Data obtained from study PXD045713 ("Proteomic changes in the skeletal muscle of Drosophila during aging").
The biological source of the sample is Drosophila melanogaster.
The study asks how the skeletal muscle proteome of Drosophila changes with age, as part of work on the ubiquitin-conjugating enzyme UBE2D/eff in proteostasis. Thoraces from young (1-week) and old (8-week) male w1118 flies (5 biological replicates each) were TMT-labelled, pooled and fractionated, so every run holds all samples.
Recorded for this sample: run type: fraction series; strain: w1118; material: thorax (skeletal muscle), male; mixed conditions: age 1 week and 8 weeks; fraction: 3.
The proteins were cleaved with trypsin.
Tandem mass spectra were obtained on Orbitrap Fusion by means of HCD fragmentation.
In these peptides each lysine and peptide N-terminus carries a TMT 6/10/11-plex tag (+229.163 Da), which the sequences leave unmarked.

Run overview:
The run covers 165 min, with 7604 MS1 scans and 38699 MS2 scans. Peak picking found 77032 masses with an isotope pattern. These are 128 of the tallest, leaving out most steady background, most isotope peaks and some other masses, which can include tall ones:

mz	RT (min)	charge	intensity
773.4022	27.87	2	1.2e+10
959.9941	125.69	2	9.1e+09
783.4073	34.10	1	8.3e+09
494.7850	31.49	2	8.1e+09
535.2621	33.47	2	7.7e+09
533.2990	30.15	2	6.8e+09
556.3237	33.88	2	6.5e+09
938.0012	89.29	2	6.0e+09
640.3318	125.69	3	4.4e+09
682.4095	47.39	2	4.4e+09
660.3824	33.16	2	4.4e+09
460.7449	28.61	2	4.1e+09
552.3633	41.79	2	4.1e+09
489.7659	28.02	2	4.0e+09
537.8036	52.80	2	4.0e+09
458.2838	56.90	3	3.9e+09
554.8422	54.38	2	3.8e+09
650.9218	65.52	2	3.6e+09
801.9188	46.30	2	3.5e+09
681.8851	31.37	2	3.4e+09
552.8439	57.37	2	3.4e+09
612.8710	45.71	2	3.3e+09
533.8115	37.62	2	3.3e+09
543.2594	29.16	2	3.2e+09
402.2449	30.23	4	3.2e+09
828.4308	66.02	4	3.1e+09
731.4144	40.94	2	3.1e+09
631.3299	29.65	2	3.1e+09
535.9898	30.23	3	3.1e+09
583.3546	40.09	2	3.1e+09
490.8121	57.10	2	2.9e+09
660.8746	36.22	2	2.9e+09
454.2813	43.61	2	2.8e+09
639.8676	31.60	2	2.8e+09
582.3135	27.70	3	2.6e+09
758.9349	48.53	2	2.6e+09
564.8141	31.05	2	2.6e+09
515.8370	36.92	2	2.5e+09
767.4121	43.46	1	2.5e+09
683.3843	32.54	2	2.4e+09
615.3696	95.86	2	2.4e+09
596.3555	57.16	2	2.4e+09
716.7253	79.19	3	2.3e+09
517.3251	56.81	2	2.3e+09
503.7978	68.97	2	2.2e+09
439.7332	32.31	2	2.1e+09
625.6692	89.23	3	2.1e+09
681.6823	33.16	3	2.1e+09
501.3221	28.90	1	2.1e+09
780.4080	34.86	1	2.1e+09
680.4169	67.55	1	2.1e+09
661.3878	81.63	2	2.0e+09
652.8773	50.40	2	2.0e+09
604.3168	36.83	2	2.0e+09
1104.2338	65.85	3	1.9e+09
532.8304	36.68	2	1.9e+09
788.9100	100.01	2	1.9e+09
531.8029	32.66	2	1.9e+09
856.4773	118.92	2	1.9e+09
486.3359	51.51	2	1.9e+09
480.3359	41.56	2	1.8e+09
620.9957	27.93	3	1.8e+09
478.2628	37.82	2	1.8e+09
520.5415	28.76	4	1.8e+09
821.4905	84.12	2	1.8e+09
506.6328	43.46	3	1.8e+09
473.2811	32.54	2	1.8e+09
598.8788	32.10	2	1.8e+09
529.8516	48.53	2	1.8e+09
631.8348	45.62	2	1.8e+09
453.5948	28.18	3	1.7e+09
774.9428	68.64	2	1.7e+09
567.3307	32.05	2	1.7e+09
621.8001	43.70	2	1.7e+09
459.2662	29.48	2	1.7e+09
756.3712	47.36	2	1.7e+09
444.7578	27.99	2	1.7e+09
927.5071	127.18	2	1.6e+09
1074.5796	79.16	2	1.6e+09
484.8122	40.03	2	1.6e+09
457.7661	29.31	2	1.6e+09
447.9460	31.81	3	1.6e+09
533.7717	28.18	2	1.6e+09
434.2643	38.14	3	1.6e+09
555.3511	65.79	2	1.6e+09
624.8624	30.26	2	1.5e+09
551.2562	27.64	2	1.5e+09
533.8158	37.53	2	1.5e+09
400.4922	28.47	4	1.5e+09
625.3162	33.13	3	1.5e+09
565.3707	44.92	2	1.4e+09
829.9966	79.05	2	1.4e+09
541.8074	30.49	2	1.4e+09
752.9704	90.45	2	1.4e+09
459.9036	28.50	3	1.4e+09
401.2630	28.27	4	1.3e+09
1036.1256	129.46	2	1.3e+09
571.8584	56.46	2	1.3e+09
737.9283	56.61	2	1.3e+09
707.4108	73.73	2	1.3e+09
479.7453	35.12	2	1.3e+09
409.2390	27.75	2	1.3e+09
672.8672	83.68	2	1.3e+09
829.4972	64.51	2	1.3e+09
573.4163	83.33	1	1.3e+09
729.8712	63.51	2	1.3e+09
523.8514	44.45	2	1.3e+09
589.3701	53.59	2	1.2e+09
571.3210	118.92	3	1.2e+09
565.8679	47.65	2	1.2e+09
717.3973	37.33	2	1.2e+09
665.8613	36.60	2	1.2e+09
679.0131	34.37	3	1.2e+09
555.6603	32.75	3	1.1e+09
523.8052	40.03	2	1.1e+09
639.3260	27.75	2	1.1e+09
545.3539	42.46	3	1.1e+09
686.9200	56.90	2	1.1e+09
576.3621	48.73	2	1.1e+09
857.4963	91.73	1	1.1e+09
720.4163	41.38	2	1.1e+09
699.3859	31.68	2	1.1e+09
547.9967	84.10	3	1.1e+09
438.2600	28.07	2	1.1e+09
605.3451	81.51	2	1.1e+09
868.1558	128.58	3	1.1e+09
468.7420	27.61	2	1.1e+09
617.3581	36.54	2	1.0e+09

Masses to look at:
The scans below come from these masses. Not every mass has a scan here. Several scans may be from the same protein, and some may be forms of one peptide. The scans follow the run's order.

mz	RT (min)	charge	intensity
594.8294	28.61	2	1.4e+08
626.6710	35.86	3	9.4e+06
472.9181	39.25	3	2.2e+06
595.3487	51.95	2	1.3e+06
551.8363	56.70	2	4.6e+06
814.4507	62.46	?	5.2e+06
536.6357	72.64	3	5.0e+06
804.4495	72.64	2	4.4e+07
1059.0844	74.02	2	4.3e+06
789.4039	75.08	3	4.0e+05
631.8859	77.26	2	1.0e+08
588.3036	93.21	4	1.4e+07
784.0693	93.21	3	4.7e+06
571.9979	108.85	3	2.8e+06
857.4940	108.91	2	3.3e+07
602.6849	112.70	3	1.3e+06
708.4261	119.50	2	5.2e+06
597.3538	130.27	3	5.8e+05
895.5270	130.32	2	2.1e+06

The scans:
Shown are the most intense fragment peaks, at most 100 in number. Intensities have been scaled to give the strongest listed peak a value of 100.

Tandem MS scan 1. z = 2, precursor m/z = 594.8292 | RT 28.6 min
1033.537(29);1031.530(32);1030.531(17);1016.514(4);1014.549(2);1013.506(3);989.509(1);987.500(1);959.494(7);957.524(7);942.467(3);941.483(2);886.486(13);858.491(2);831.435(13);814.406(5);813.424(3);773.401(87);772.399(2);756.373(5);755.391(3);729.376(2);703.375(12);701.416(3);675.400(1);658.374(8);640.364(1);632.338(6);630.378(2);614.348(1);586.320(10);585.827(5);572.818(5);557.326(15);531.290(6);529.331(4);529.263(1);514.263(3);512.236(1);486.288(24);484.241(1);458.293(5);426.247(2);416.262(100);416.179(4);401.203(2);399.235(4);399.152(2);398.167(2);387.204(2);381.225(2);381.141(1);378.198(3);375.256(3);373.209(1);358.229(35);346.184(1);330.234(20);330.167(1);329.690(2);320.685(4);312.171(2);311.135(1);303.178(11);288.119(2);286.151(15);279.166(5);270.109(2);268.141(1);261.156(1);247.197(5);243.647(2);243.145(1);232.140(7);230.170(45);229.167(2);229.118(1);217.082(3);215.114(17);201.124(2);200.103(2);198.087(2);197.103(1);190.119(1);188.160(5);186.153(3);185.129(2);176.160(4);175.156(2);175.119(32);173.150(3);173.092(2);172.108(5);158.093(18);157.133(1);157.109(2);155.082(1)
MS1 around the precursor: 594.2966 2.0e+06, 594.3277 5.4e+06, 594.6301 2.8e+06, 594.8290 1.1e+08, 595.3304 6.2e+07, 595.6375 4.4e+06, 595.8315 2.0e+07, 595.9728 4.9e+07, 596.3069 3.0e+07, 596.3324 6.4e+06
Assignments: 155.082 = AT-H2O internal, 157.109 = y1-H2O, 157.133 = IA-CO internal, 158.093 = y1-NH3, 172.108 = QA-CO internal, 173.092 = AT internal, 175.119 = y1, 185.129 = IA internal, 200.103 = QA internal, 201.124 = DI-CO internal, 215.114 = y2-NH3, 217.082 = TD internal, 229.118 = DI internal, 230.170 = intact tag, 232.140 = y2, 270.109 = ATD-H2O internal, 286.151 = y3-NH3, 288.119 = ATD internal, 303.178 = y3, 330.167 = TDI internal, 330.234 = a1, 358.229 = b1, 399.235 = y4-NH3, 401.203 = ATDI internal, 416.179 = QATD internal, 416.262 = y4, 458.293 = a2, 486.288 = b2, 514.263 = y5-NH3, 529.331 = a3, 531.290 = y5, 557.326 = b3, 585.827 = parent-H2O^2+, 586.320 = parent-NH3^2+, 630.378 = a4, 632.338 = y6, 640.364 = b4-H2O, 658.374 = b4, 703.375 = y7, 755.391 = b5-H2O, 756.373 = b5-NH3, 773.401 = b5, 813.424 = y8-H2O, 814.406 = y8-NH3, 831.435 = y8, 858.491 = a6, 886.486 = b6, 957.524 = b7, 1014.549 = b8
Shortlist:
1. QQATDIAGR: 0.99
From: Insulin-degrading enzyme (Ide, P22817)

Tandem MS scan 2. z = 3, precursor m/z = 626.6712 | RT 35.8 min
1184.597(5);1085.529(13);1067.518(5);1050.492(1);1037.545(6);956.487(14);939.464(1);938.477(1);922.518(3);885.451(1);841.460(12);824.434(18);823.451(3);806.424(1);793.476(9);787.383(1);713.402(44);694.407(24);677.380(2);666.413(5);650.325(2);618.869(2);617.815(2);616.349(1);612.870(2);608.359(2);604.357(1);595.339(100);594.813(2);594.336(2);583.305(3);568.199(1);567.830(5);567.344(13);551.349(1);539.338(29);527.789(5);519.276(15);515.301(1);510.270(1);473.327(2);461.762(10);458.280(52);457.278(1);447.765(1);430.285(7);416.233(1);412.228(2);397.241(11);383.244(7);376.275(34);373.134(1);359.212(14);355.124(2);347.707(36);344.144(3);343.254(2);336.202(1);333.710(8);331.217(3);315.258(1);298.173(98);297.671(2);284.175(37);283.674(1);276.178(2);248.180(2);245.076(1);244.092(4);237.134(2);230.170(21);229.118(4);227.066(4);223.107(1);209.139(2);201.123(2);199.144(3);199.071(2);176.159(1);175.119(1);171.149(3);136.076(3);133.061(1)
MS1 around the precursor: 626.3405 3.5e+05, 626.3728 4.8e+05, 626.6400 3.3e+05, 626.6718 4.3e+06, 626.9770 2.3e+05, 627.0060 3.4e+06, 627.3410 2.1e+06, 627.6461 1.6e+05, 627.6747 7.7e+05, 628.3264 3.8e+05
Assignments: 136.076 = imm. Y, 171.149 = VV-CO internal, 199.144 = VV internal, 201.123 = VE-CO internal, 209.139 = VH-CO internal, 227.066 = ED-H2O internal, 229.118 = VE internal, 230.170 = intact tag, 237.134 = VH internal, 244.092 = DQ internal, 245.076 = ED internal, 298.173 = b3^2+, 331.217 = a1, 336.202 = VHV internal, 344.144 = VED internal, 347.707 = b4^2+, 355.124 = EDQ-H2O internal, 359.212 = b1, 373.134 = EDQ internal, 376.275 = y1, 397.241 = b5^2+, 412.228 = y5-H2O^2+, 430.285 = a2, 458.280 = b2, 461.762 = b6^2+, 510.270 = b7-H2O^2+, 519.276 = b7^2+, 539.338 = y2, 567.344 = a3, 583.305 = b8^2+, 595.339 = b3, 608.359 = y3-H2O, 617.815 = b9-H2O^2+, 666.413 = a4, 694.407 = b4, 713.402 = y4, 793.476 = b5, 823.451 = y5-H2O, 824.434 = y5-NH3, 841.460 = y5, 922.518 = b6, 938.477 = y6-H2O, 939.464 = y6-NH3, 956.487 = y6, 1037.545 = b7, 1067.518 = y7-H2O, 1085.529 = y7, 1184.597 = y8
Shortlist:
1. EVHVVEDQSSYK: 0.99
From: receptor protein-tyrosine kinase (Alk, Q7KJ08)

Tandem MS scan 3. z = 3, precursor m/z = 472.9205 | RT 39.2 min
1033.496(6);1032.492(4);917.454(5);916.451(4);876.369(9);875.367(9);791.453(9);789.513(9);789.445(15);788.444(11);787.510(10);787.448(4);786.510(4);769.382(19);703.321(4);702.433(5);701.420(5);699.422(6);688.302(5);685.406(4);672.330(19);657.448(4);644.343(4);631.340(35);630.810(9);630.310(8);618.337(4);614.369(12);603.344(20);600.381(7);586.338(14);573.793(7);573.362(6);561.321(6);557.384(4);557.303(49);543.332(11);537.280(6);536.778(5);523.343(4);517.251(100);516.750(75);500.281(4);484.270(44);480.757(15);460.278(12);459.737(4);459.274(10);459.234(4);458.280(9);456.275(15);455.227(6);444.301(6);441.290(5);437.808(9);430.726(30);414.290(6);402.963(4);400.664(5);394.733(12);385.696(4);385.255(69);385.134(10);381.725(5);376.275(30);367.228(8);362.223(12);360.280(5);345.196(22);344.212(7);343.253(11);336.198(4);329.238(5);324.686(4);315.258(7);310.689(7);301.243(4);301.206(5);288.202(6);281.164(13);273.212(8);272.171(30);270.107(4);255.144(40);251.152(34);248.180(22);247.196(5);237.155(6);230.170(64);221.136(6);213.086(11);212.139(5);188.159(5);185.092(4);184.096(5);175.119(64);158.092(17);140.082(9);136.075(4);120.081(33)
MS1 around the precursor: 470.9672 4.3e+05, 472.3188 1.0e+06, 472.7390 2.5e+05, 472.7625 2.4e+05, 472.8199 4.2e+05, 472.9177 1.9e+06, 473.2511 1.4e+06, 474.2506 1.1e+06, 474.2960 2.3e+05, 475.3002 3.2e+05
Assignments: 120.081 = imm. F, 158.092 = y1-NH3, 175.119 = y1, 185.092 = PD-CO internal, 213.086 = PD internal, 230.170 = intact tag, 251.152 = b2^2+, 255.144 = y2-NH3, 270.107 = PDG internal, 272.171 = y2, 324.686 = b3^2+, 345.196 = b1, 385.134 = PDGD internal, 385.255 = y3, 430.726 = b5^2+, 459.234 = b6^2+, 459.737 = b6^2+ M+1, 484.270 = b2-NH3, 500.281 = y4, 516.750 = b7^2+, 536.778 = y9^2+, 537.280 = y9^2+ M+1, 557.303 = y5, 631.340 = b3-NH3, 672.330 = y6, 769.382 = y7, 916.451 = y8, 1032.492 = b7
Shortlist:
1. DRFPDGDLPR: 0.99
From: Sodium channel protein para (para, P35500)

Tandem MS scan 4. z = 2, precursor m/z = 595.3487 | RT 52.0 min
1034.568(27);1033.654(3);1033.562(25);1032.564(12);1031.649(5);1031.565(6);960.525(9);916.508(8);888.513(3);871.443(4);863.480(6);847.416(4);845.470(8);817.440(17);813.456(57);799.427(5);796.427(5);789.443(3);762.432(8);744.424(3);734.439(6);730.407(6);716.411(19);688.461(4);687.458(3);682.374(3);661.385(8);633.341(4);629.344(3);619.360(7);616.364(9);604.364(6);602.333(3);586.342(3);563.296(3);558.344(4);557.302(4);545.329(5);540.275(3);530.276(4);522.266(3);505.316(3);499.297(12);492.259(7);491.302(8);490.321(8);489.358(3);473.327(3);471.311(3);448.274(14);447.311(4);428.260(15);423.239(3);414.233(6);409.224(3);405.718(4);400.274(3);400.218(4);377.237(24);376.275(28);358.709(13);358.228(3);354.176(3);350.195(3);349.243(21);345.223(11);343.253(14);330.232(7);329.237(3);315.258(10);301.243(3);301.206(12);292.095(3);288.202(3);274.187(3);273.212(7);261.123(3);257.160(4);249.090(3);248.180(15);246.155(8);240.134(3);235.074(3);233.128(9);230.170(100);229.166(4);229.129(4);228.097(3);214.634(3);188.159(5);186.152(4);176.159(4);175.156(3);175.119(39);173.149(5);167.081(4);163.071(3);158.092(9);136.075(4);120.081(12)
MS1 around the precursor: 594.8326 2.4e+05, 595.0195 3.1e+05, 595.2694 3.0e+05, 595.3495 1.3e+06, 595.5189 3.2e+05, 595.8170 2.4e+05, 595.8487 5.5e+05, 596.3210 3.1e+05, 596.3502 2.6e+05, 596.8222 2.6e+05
Assignments: 158.092 = y1-NH3, 175.119 = y1, 230.170 = intact tag, 257.160 = y2-NH3, 273.212 = a1, 274.187 = y2, 301.206 = b1, 330.232 = a2, 358.228 = b2, 471.311 = b3, 558.344 = b4, 586.342 = parent-H2O^2+, 789.443 = a6, 799.427 = b6-H2O, 817.440 = b6, 888.513 = a7, 916.508 = b7
Shortlist:
1. AGLSMQVVR: 0.80
From: Small ubiquitin-related modifier (Sumo, O97102), if the peptide is right

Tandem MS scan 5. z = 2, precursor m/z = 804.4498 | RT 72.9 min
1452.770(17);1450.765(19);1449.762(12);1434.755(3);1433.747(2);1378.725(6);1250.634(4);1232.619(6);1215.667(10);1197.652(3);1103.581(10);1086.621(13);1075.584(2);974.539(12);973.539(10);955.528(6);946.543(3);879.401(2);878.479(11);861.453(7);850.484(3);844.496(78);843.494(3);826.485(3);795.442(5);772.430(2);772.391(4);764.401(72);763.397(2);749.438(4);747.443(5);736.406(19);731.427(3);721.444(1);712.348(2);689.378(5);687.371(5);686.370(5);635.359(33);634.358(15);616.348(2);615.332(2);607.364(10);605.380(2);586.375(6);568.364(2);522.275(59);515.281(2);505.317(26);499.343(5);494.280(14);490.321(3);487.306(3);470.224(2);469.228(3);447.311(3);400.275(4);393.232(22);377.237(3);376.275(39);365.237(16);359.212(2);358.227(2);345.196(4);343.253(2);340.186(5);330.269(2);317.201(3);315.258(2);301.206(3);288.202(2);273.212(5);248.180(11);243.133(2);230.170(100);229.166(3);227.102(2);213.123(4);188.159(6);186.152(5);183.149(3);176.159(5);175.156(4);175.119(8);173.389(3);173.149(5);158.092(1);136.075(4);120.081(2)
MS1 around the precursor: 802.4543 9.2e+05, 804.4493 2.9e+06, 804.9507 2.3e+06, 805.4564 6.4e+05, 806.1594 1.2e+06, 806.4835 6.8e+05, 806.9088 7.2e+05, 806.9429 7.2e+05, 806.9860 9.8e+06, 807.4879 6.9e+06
Assignments: 136.075 = imm. Y, 227.102 = EP internal, 230.170 = intact tag, 243.133 = EL internal, 340.186 = LEP internal, 365.237 = a1, 376.275 = y1, 393.232 = b1, 469.228 = ELEP internal, 487.306 = y2-H2O, 494.280 = a2, 505.317 = y2, 522.275 = b2, 607.364 = a3, 616.348 = y3-H2O, 634.358 = y3, 635.359 = b3, 736.406 = a4, 747.443 = y4, 764.401 = b4, 795.442 = parent-H2O^2+, 826.485 = y5-H2O, 844.496 = y5, 861.453 = b5, 946.543 = a6, 955.528 = y6-H2O, 973.539 = y6, 974.539 = b6, 1075.584 = a7, 1086.621 = y7, 1103.581 = b7, 1197.652 = y8-H2O, 1215.667 = y8, 1232.619 = b8
Shortlist:
1. YELEPLEEK: 0.99
From: Calcium uniporter protein, mitochondrial (MCU, Q8IQ70)

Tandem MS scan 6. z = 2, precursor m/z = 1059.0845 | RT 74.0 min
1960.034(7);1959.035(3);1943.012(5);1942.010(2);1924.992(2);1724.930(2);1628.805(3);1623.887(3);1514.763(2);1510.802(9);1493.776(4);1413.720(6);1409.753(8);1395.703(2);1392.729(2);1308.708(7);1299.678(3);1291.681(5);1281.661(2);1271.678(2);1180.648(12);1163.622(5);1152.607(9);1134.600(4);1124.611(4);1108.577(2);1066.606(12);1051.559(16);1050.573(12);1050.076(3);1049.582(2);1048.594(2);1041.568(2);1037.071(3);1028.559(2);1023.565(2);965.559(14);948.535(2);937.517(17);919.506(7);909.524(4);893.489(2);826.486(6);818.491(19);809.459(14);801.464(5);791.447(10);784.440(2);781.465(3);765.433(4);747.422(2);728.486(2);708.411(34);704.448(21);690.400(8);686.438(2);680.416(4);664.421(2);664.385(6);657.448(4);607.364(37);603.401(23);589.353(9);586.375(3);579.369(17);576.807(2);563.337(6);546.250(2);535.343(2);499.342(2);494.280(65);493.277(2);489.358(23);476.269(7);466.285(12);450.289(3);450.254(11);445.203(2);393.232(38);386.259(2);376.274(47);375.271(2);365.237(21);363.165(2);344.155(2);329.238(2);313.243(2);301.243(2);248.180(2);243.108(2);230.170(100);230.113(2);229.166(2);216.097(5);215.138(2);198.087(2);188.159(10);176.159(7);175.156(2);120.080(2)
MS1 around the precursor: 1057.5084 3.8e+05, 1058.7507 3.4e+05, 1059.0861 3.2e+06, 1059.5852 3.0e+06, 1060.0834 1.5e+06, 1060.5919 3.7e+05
Assignments: 120.080 = imm. F, 198.087 = NT-H2O internal, 215.138 = TI internal, 216.097 = NT internal, 230.113 = TQ internal, 230.170 = intact tag, 243.108 = QN internal, 344.155 = TQN internal, 363.165 = NTF internal, 365.237 = a1, 376.274 = y1, 393.232 = b1, 445.203 = TTQN internal, 466.285 = a2, 476.269 = b2-H2O, 489.358 = y2, 494.280 = b2, 579.369 = a3, 586.375 = y3-NH3, 589.353 = b3-H2O, 603.401 = y3, 607.364 = b3, 680.416 = a4, 686.438 = y4-H2O, 690.400 = b4-H2O, 704.448 = y4, 708.411 = b4, 781.465 = a5, 791.447 = b5-H2O, 801.464 = y5-NH3, 809.459 = b5, 818.491 = y5, 909.524 = a6, 919.506 = b6-H2O, 937.517 = b6, 948.535 = y6-NH3, 965.559 = y6, 1023.565 = a7, 1048.594 = y7-H2O, 1049.582 = y7-NH3, 1050.076 = parent-H2O^2+, 1050.573 = parent-NH3^2+, 1051.559 = b7, 1066.606 = y7, 1124.611 = a8, 1134.600 = b8-H2O, 1152.607 = b8, 1163.622 = y8-NH3, 1180.648 = y8, 1271.678 = a9, 1281.661 = b9-H2O, 1291.681 = y9-NH3, 1299.678 = b9, 1308.708 = y9, 1392.729 = y10-NH3, 1395.703 = b10-H2O, 1409.753 = y10, 1413.720 = b10, 1493.776 = y11-NH3, 1510.802 = y11, 1514.763 = b11, 1623.887 = y12, 1628.805 = b12, 1724.930 = y13
Shortlist:
1. YTITTQNTFNTNLK: 0.99
From: GH09427p (CG6183, Q7JWE2)

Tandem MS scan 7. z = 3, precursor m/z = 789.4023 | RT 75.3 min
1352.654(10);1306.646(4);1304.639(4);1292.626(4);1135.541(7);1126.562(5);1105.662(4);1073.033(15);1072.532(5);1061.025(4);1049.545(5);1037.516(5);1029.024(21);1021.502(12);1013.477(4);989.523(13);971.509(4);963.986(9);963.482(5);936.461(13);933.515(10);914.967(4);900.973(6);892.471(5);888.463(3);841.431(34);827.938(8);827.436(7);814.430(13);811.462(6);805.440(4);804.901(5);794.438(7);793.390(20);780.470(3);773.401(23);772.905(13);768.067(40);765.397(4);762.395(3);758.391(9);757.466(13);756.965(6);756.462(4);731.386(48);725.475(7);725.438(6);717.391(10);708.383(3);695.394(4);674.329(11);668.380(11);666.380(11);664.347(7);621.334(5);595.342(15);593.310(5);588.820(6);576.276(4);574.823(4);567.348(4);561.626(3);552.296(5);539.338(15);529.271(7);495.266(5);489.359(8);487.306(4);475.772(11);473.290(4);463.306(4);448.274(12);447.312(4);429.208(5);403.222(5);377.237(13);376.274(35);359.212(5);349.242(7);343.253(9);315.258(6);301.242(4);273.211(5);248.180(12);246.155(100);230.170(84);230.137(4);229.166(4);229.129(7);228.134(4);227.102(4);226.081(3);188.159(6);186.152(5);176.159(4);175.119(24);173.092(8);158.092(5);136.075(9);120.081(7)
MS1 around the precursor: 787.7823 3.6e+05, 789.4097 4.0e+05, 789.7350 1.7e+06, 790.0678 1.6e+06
Assignments: 120.081 = imm. F, 158.092 = y1-NH3, 175.119 = y1, 229.129 = y2-NH3, 230.170 = intact tag, 246.155 = y2, 349.242 = a1, 377.237 = b1, 448.274 = b2, 475.772 = b6^2+, 567.348 = a3, 588.820 = b8^2+, 595.342 = b3, 621.334 = y5, 666.380 = b4, 731.386 = b11^2+, 758.391 = y6, 768.067 = parent-CH4SO^3+, 794.438 = b5, 804.901 = b12^2+, 841.431 = y7-CH4SO, 933.515 = b6-NH3, 1013.477 = y9-CH4SO, 1061.025 = b16^2+, 1126.562 = y10-CH4SO, 1352.654 = y12-CH4SO
Shortlist:
1. FAFAQRPELGDM(+15.99)HFIDAR: 0.99
From: Uncharacterized protein, isoform B (Dmel\CG4829, Q7KUX2)

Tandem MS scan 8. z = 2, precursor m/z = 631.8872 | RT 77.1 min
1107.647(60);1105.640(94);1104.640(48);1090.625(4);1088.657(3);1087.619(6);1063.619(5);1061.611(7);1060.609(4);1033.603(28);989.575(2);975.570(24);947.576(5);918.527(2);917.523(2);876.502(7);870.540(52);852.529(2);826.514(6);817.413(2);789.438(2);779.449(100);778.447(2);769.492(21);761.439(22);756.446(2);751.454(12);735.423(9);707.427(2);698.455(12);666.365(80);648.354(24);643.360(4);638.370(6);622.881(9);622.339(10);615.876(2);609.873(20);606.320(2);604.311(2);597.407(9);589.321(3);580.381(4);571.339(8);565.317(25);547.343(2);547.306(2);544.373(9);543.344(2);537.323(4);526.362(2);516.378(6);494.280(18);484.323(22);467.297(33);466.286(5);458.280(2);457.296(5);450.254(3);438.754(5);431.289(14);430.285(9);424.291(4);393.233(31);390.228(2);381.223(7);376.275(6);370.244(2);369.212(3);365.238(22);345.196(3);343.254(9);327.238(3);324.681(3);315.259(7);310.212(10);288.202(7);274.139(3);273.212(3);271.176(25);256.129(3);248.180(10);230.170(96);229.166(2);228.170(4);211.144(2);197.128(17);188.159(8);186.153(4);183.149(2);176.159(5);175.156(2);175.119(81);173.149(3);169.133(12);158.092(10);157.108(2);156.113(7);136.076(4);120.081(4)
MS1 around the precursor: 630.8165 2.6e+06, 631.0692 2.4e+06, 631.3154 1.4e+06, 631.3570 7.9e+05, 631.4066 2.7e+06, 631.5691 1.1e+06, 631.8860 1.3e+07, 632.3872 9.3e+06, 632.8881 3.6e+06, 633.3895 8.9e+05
Assignments: 136.076 = imm. Y, 157.108 = y1-H2O, 158.092 = y1-NH3, 169.133 = PV-CO internal, 175.119 = y1, 183.149 = LP-CO internal, 197.128 = PV internal, 211.144 = LP internal, 230.170 = intact tag, 256.129 = TAT-H2O internal, 271.176 = y2-NH3, 274.139 = TAT internal, 288.202 = y2, 310.212 = LPV internal, 365.238 = a1, 370.244 = y3-NH3, 393.233 = b1, 466.286 = a2, 467.297 = y4-NH3, 484.323 = y4, 494.280 = b2, 537.323 = a3, 547.306 = b3-H2O, 565.317 = b3, 580.381 = y5-NH3, 597.407 = y5, 622.881 = parent-H2O^2+, 638.370 = a4, 648.354 = b4-H2O, 666.365 = b4, 698.455 = y6, 751.454 = a5, 761.439 = b5-H2O, 769.492 = y7, 779.449 = b5, 852.529 = y8-H2O, 870.540 = y8, 876.502 = b6, 947.576 = a7, 975.570 = b7, 1088.657 = b8
Shortlist:
1. YTATLPVLR: 0.99
From: NPC intracellular cholesterol transporter 2 homolog a (Npc2a, Q9VQ62)

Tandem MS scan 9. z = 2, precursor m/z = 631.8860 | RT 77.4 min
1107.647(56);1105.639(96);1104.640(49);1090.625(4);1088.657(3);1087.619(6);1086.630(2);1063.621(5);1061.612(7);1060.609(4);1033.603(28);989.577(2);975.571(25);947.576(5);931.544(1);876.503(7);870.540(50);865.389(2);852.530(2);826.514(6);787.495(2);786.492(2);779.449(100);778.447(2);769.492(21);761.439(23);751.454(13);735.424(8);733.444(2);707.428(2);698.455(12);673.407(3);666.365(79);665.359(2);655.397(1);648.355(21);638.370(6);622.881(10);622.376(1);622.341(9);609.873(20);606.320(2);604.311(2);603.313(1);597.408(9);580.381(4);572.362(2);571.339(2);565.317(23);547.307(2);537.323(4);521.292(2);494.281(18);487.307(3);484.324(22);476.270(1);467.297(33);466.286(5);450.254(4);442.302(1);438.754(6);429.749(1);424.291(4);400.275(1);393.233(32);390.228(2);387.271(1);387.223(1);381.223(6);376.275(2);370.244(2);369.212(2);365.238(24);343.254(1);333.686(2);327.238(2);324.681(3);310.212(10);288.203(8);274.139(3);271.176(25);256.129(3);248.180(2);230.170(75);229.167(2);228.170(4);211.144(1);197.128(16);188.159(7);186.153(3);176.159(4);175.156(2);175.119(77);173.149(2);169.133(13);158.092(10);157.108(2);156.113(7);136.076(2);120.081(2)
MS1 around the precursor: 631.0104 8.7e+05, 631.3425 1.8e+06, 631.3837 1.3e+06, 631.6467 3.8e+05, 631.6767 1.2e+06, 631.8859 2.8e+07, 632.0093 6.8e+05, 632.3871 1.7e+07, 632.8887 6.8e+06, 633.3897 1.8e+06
Same precursor as scan 8 and at about the same time. Recurring here: that scan's b8, y1, y2, y4, y5, y6, y7 and y8.
Assignments: 136.076 = imm. Y, 157.108 = y1-H2O, 158.092 = y1-NH3, 169.133 = PV-CO internal, 175.119 = y1, 197.128 = PV internal, 211.144 = LP internal, 230.170 = intact tag, 256.129 = TAT-H2O internal, 271.176 = y2-NH3, 274.139 = TAT internal, 288.203 = y2, 310.212 = LPV internal, 365.238 = a1, 370.244 = y3-NH3, 387.223 = TATL internal, 387.271 = y3, 393.233 = b1, 466.286 = a2, 467.297 = y4-NH3, 476.270 = b2-H2O, 484.324 = y4, 494.281 = b2, 537.323 = a3, 547.307 = b3-H2O, 565.317 = b3, 580.381 = y5-NH3, 597.408 = y5, 622.881 = parent-H2O^2+, 638.370 = a4, 648.355 = b4-H2O, 666.365 = b4, 698.455 = y6, 751.454 = a5, 761.439 = b5-H2O, 769.492 = y7, 779.449 = b5, 852.530 = y8-H2O, 870.540 = y8, 876.503 = b6, 947.576 = a7, 975.571 = b7, 1088.657 = b8
Shortlist:
1. YTATLPVLR: 0.99
From: NPC intracellular cholesterol transporter 2 homolog a (Npc2a, Q9VQ62)

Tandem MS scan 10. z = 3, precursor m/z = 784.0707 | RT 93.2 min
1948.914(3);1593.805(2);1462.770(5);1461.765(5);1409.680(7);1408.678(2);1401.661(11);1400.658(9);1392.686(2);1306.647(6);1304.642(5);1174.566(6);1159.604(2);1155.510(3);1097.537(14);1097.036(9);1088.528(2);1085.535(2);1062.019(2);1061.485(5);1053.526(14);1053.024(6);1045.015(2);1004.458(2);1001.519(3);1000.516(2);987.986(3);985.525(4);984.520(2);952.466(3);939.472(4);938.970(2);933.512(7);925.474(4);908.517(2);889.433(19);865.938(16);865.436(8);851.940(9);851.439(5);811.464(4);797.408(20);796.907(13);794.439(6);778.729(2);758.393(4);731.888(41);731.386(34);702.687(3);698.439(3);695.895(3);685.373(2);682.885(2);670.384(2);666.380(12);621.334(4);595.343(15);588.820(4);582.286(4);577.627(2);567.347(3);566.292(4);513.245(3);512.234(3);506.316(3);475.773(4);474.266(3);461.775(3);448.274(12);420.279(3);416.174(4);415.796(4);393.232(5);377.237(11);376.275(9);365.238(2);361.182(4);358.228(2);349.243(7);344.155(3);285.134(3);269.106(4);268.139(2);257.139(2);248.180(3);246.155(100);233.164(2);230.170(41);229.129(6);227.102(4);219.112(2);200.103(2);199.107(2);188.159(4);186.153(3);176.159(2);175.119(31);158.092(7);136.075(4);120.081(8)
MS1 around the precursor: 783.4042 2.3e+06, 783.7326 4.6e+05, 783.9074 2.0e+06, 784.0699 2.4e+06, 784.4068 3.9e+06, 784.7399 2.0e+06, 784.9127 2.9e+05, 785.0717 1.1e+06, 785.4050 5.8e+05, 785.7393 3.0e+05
Compared with scan 7, this peptide measures about 15.99 Da lighter. Recurring here: that scan's b5, b6^2+, b8^2+, b11^2+, y1, y2, y5 and y6. Shifted by that mass, divided by the ion's charge: that scan's b12^2+ to 796.907, b16^2+ to 1053.024.
Assignments: 120.081 = imm. F, 158.092 = y1-NH3, 175.119 = y1, 199.107 = PE-CO internal, 200.103 = AQ internal, 219.112 = AF internal, 227.102 = PE internal, 229.129 = y2-NH3, 230.170 = intact tag, 246.155 = y2, 257.139 = HF-CO internal, 269.106 = MH internal, 285.134 = HF internal, 344.155 = y3-NH3, 349.243 = a1, 361.182 = y3, 377.237 = b1, 416.174 = MHF internal, 420.279 = a2, 448.274 = b2, 474.266 = y4, 475.773 = b6^2+, 512.234 = PELGD internal, 513.245 = HFID internal, 567.347 = a3, 588.820 = b8^2+, 595.343 = b3, 621.334 = y5, 666.380 = b4, 731.386 = b11^2+, 731.888 = b11^2+ M+1, 758.393 = y6, 794.439 = b5, 796.907 = b12^2+, 797.408 = b12^2+ M+1, 865.436 = b13^2+, 865.938 = b13^2+ M+1, 889.433 = y7, 933.512 = b6-NH3, 938.970 = b14^2+, 939.472 = b14^2+ M+1, 1004.458 = y8, 1053.024 = b16^2+, 1053.526 = b16^2+ M+1, 1061.485 = y9, 1159.604 = b8-NH3, 1174.566 = y10, 1400.658 = y12, 1401.661 = y12 M+1, 1461.765 = b11, 1462.770 = b11 M+1
Shortlist:
1. FAFAQRPELGDMHFIDAR: 0.99
From: Uncharacterized protein, isoform B (Dmel\CG4829, Q7KUX2)

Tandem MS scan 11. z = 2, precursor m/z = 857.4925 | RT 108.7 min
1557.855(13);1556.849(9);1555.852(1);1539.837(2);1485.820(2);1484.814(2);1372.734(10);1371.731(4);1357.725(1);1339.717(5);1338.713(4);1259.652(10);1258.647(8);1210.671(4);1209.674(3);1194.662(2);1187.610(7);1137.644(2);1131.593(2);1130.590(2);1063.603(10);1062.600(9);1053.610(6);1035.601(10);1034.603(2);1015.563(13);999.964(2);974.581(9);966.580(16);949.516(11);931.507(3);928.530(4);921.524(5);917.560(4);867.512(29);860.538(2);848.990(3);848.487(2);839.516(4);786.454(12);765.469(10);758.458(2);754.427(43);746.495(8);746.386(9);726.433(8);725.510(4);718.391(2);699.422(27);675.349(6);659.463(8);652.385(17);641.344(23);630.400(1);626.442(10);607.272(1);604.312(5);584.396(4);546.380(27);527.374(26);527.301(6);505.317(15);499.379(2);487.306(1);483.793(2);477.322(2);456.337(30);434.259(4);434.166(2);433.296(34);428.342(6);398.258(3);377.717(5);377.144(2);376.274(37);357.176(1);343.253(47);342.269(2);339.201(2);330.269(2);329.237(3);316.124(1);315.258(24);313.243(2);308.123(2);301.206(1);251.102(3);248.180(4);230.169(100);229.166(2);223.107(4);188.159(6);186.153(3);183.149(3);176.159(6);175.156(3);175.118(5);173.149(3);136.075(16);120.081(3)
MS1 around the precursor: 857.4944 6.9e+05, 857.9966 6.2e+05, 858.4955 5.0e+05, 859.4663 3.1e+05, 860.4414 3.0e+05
Assignments: 120.081 = imm. F, 136.075 = imm. Y, 230.169 = intact tag, 315.258 = a1, 343.253 = b1, 357.176 = LAGD internal, 376.274 = y1, 428.342 = a2, 456.337 = b2, 487.306 = y2-H2O, 499.379 = a3, 505.317 = y2, 527.374 = b3, 584.396 = b4, 652.385 = y3, 699.422 = b5, 758.458 = a6, 765.469 = y4, 786.454 = b6, 848.487 = parent-H2O^2+, 848.990 = parent-H2O^2+ M+1, 921.524 = a7, 928.530 = y5, 931.507 = b7-H2O, 949.516 = b7, 1015.563 = y6, 1034.603 = a8, 1062.600 = b8, 1063.603 = b8 M+1, 1130.590 = y7, 1131.593 = y7 M+1, 1187.610 = y8, 1209.674 = b9, 1258.647 = y9, 1259.652 = y9 M+1, 1338.713 = b10, 1339.717 = b10 M+1, 1371.731 = y10
Shortlist:
1. LLAGDSYLFEK: 0.99
From: Insulin-degrading enzyme (Ide, P22817)

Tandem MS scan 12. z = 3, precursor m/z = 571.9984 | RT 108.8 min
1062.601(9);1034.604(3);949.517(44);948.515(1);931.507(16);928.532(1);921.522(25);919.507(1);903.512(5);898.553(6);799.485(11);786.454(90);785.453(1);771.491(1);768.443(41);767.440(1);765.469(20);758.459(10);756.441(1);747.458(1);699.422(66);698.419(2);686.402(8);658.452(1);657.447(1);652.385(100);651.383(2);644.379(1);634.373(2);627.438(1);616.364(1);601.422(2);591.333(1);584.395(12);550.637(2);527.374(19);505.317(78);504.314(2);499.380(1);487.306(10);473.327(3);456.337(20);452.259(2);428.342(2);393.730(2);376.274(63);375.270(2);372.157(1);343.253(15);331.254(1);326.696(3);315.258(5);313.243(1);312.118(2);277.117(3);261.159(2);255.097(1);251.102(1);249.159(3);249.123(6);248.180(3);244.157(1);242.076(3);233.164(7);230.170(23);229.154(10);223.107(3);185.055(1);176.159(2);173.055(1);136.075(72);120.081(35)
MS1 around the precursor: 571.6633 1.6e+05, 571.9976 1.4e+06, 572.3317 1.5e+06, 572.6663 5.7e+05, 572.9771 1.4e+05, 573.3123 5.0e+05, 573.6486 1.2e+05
The same neutral mass as scan 11, at another charge and at about the same time. Shared peaks include that scan's b6, b7, b8, y1, y2, y3, y4 and y5.
Assignments: 120.081 = imm. F, 136.075 = imm. Y, 173.055 = GD internal, 223.107 = SY-CO internal, 230.170 = intact tag, 233.164 = LF-CO internal, 244.157 = y2-H2O^2+, 249.123 = FE-CO internal, 251.102 = SY internal, 261.159 = LF internal, 277.117 = FE internal, 315.258 = a1, 326.696 = y3^2+, 343.253 = b1, 376.274 = y1, 428.342 = a2, 456.337 = b2, 487.306 = y2-H2O, 499.380 = a3, 505.317 = y2, 527.374 = b3, 584.395 = b4, 634.373 = y3-H2O, 652.385 = y3, 699.422 = b5, 747.458 = y4-H2O, 758.459 = a6, 765.469 = y4, 768.443 = b6-H2O, 786.454 = b6, 921.522 = a7, 928.532 = y5, 931.507 = b7-H2O, 949.517 = b7, 1034.604 = a8, 1062.601 = b8
Shortlist:
1. LLAGDSYLFEK: 0.99
From: Insulin-degrading enzyme (Ide, P22817)

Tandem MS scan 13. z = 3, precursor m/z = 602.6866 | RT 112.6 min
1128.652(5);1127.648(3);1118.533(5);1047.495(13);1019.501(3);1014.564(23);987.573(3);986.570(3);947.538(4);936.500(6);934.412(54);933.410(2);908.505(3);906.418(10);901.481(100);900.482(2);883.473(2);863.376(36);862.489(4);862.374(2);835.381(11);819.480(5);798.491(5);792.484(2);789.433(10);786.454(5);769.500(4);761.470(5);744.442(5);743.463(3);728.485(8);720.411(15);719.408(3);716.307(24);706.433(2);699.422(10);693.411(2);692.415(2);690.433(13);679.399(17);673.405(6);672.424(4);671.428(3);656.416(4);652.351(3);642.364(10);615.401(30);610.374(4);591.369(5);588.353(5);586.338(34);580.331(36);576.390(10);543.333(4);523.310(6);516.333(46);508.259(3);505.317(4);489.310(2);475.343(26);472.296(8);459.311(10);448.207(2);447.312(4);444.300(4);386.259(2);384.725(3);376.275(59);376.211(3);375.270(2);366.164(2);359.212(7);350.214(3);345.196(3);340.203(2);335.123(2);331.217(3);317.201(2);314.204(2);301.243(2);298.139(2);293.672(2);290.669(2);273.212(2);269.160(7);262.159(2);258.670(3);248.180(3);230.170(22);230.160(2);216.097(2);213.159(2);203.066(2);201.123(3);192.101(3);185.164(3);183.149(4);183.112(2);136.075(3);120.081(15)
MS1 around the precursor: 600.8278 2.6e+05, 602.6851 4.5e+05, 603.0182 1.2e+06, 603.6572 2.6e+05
Assignments: 230.160 = y2-CH4SO^2+, 230.170 = intact tag, 258.670 = y3-CH4SO^2+, 262.159 = y2^2+, 290.669 = y3^2+, 331.217 = a1, 340.203 = y4^2+, 359.212 = b1, 376.275 = y1, 444.300 = a2, 459.311 = y2-CH4SO, 472.296 = b2, 516.333 = y3-CH4SO, 523.310 = y2, 580.331 = y3, 586.338 = b3, 615.401 = y4-CH4SO, 671.428 = a4, 679.399 = y4, 699.422 = b4, 728.485 = y5-CH4SO, 786.454 = b5, 792.484 = y5, 883.473 = b6-H2O, 901.481 = b6, 986.570 = a7, 1014.564 = b7, 1127.648 = b8, 1128.652 = b8 M+1
Shortlist:
1. ELNLSDIIVGM(+15.99)K: 0.99
From: Small ribosomal subunit protein mS31 (mRpS31, Q95S88)
Another precursor seems to contribute: TLFEVQPLM(+15.99)EK (3+, m/z 603.68): 505.317 = y2, 591.369 = b3, 652.351 = y3, 720.411 = b4, 819.480 = b5, 862.489 = y5, 947.538 = b6

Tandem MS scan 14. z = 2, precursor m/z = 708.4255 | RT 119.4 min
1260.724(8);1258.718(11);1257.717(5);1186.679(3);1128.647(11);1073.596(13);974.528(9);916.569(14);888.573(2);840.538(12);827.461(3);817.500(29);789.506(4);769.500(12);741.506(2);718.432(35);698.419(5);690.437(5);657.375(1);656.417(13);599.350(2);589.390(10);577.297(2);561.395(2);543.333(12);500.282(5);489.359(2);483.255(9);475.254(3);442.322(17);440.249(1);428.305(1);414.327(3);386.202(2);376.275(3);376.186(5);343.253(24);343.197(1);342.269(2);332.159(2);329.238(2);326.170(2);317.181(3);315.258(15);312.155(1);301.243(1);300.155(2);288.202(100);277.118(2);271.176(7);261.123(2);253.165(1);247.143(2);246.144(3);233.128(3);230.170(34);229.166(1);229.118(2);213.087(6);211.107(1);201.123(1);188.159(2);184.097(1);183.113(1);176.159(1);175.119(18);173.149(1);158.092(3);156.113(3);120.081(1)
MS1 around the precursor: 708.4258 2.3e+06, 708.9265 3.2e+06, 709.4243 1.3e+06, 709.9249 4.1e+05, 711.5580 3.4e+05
Assignments: 120.081 = imm. F, 158.092 = y1-NH3, 175.119 = y1, 201.123 = EV-CO internal, 211.107 = EV-H2O internal, 213.087 = PD internal, 229.118 = EV internal, 230.170 = intact tag, 247.143 = VF internal, 271.176 = y2-NH3, 277.118 = FE internal, 288.202 = y2, 312.155 = VPD internal, 315.258 = a1, 326.170 = PDL internal, 343.253 = b1, 376.186 = VFE internal, 386.202 = y3-NH3, 414.327 = a2, 442.322 = b2, 475.254 = VFEV internal, 483.255 = y4-NH3, 500.282 = y4, 561.395 = a3, 589.390 = b3, 599.350 = y5, 690.437 = a4, 698.419 = y6, 718.432 = b4, 789.506 = a5, 817.500 = b5, 827.461 = y7, 888.573 = a6, 916.569 = b6, 974.528 = y8, 1073.596 = y9, 1128.647 = b8
Shortlist:
1. IVFEVVPDLR: 0.99
From: receptor protein-tyrosine kinase (Alk, Q7KJ08)

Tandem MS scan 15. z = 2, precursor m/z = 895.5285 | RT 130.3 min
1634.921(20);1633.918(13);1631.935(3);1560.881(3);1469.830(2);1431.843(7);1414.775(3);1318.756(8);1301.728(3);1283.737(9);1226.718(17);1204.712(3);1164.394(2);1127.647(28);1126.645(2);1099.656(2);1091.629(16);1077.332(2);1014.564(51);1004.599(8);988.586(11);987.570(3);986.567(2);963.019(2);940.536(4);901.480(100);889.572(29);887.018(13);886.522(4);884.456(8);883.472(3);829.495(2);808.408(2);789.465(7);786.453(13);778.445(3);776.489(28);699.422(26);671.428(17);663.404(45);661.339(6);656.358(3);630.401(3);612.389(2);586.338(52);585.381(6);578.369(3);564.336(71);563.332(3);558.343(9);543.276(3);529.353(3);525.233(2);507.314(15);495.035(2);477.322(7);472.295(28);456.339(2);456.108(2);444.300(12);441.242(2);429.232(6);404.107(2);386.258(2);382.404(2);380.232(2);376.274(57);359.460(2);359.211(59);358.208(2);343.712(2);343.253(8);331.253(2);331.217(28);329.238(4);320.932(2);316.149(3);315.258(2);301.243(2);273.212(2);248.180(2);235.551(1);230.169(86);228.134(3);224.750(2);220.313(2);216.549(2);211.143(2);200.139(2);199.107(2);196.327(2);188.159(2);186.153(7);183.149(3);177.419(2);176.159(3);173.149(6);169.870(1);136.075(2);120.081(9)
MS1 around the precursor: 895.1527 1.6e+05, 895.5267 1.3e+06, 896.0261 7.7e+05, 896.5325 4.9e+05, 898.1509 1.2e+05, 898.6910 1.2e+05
Relative to scan 13, the neutral mass is about 16.00 Da lighter. The peaks in common include scan 13's b2, b3, b4, b5, b6, b7, b8 and y1. Moved by the same mass: that scan's y2 to 507.314, y3 to 564.336, y4 to 663.404, y5 to 776.489.
Assignments: 200.139 = LN-CO internal, 228.134 = LN internal, 230.169 = intact tag, 316.149 = LSD internal, 331.217 = a1, 359.211 = b1, 376.274 = y1, 429.232 = LSDI internal, 444.300 = a2, 472.295 = b2, 507.314 = y2, 558.343 = a3, 564.336 = y3, 586.338 = b3, 663.404 = y4, 671.428 = a4, 699.422 = b4, 776.489 = y5, 786.453 = b5, 883.472 = b6-H2O, 884.456 = b6-NH3, 886.522 = parent-H2O^2+, 887.018 = parent-NH3^2+, 889.572 = y6, 901.480 = b6, 986.567 = a7, 987.570 = y7-NH3, 1004.599 = y7, 1014.564 = b7, 1091.629 = y8, 1099.656 = a8, 1127.647 = b8, 1204.712 = y9, 1226.718 = b9, 1283.737 = b10, 1301.728 = y10-NH3, 1318.756 = y10, 1414.775 = b11, 1431.843 = y11
Shortlist:
1. ELNLSDIIVGMK: 0.99
From: Small ribosomal subunit protein mS31 (mRpS31, Q95S88)

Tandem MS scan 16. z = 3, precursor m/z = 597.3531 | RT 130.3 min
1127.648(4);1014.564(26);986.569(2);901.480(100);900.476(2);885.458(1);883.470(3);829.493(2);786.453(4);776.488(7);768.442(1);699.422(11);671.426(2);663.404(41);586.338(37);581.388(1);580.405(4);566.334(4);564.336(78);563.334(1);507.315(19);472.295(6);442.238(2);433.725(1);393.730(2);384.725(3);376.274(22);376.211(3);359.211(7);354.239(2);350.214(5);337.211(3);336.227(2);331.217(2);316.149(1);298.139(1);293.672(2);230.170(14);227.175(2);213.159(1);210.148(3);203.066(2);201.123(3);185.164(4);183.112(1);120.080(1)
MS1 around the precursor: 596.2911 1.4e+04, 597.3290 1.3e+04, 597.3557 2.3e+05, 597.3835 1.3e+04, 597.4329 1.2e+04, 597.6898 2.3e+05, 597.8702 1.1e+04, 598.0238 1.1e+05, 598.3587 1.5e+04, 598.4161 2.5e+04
The same neutral mass as scan 15, at another charge and at about the same time. Recurring here: that scan's b6, b7, b8, y1, y2, y3, y4 and y5.
Assignments: 183.112 = LS-H2O internal, 185.164 = IV-CO internal, 201.123 = LS internal, 203.066 = SD internal, 213.159 = IV internal, 227.175 = II internal, 230.170 = intact tag, 298.139 = LSD-H2O internal, 316.149 = LSD internal, 331.217 = a1, 359.211 = b1, 376.274 = y1, 472.295 = b2, 507.315 = y2, 564.336 = y3, 586.338 = b3, 663.404 = y4, 671.426 = a4, 699.422 = b4, 768.442 = b5-H2O, 776.488 = y5, 786.453 = b5, 883.470 = b6-H2O, 901.480 = b6, 986.569 = a7, 1014.564 = b7, 1127.648 = b8
Shortlist:
1. ELNLSDIIVGMK: 0.99
From: Small ribosomal subunit protein mS31 (mRpS31, Q95S88)

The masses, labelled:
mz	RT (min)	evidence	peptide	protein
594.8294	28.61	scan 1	QQATDIAGR	Ide
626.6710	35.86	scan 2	EVHVVEDQSSYK	Alk
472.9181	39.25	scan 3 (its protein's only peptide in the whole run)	DRFPDGDLPR	para (rests on one peptide)
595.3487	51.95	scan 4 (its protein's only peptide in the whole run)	AGLSMQVVR (uncertain)	Sumo, if the peptide is right (rests on one peptide)
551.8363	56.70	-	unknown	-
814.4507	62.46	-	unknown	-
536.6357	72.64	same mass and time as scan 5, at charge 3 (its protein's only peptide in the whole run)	YELEPLEEK	MCU (rests on one peptide)
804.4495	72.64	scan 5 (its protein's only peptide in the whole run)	YELEPLEEK	MCU (rests on one peptide)
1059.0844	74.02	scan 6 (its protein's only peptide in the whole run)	YTITTQNTFNTNLK	GH09427p (Q7JWE2) (rests on one peptide)
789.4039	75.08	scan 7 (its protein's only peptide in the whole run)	FAFAQRPELGDM(+15.99)HFIDAR	Uncharacterized protein, isoform B (Q7KUX2) (rests on one peptide)
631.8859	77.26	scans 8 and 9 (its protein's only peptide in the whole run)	YTATLPVLR	Npc2a (rests on one peptide)
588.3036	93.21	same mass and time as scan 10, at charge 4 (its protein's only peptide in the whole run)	FAFAQRPELGDMHFIDAR	Uncharacterized protein, isoform B (Q7KUX2) (rests on one peptide)
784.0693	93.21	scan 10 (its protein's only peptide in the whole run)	FAFAQRPELGDMHFIDAR	Uncharacterized protein, isoform B (Q7KUX2) (rests on one peptide)
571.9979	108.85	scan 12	LLAGDSYLFEK	Ide
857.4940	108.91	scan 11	LLAGDSYLFEK	Ide
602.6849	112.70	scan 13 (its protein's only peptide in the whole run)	ELNLSDIIVGM(+15.99)K	mRpS31 (rests on one peptide)
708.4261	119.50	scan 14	IVFEVVPDLR	Alk
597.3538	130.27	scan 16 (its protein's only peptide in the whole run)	ELNLSDIIVGMK	mRpS31 (rests on one peptide)
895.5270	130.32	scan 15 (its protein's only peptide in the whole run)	ELNLSDIIVGMK	mRpS31 (rests on one peptide)

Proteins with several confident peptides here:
- Scans 1, 11 and 12: 2 peptides of Insulin-degrading enzyme (Ide, P22817). These scans cover residues 709-717 and 745-755 of its 990 residues.
- Scans 2 and 14: 2 peptides of receptor protein-tyrosine kinase (Alk, Q7KJ08). These scans cover residues 422-431 and 758-769 of its 1701 residues.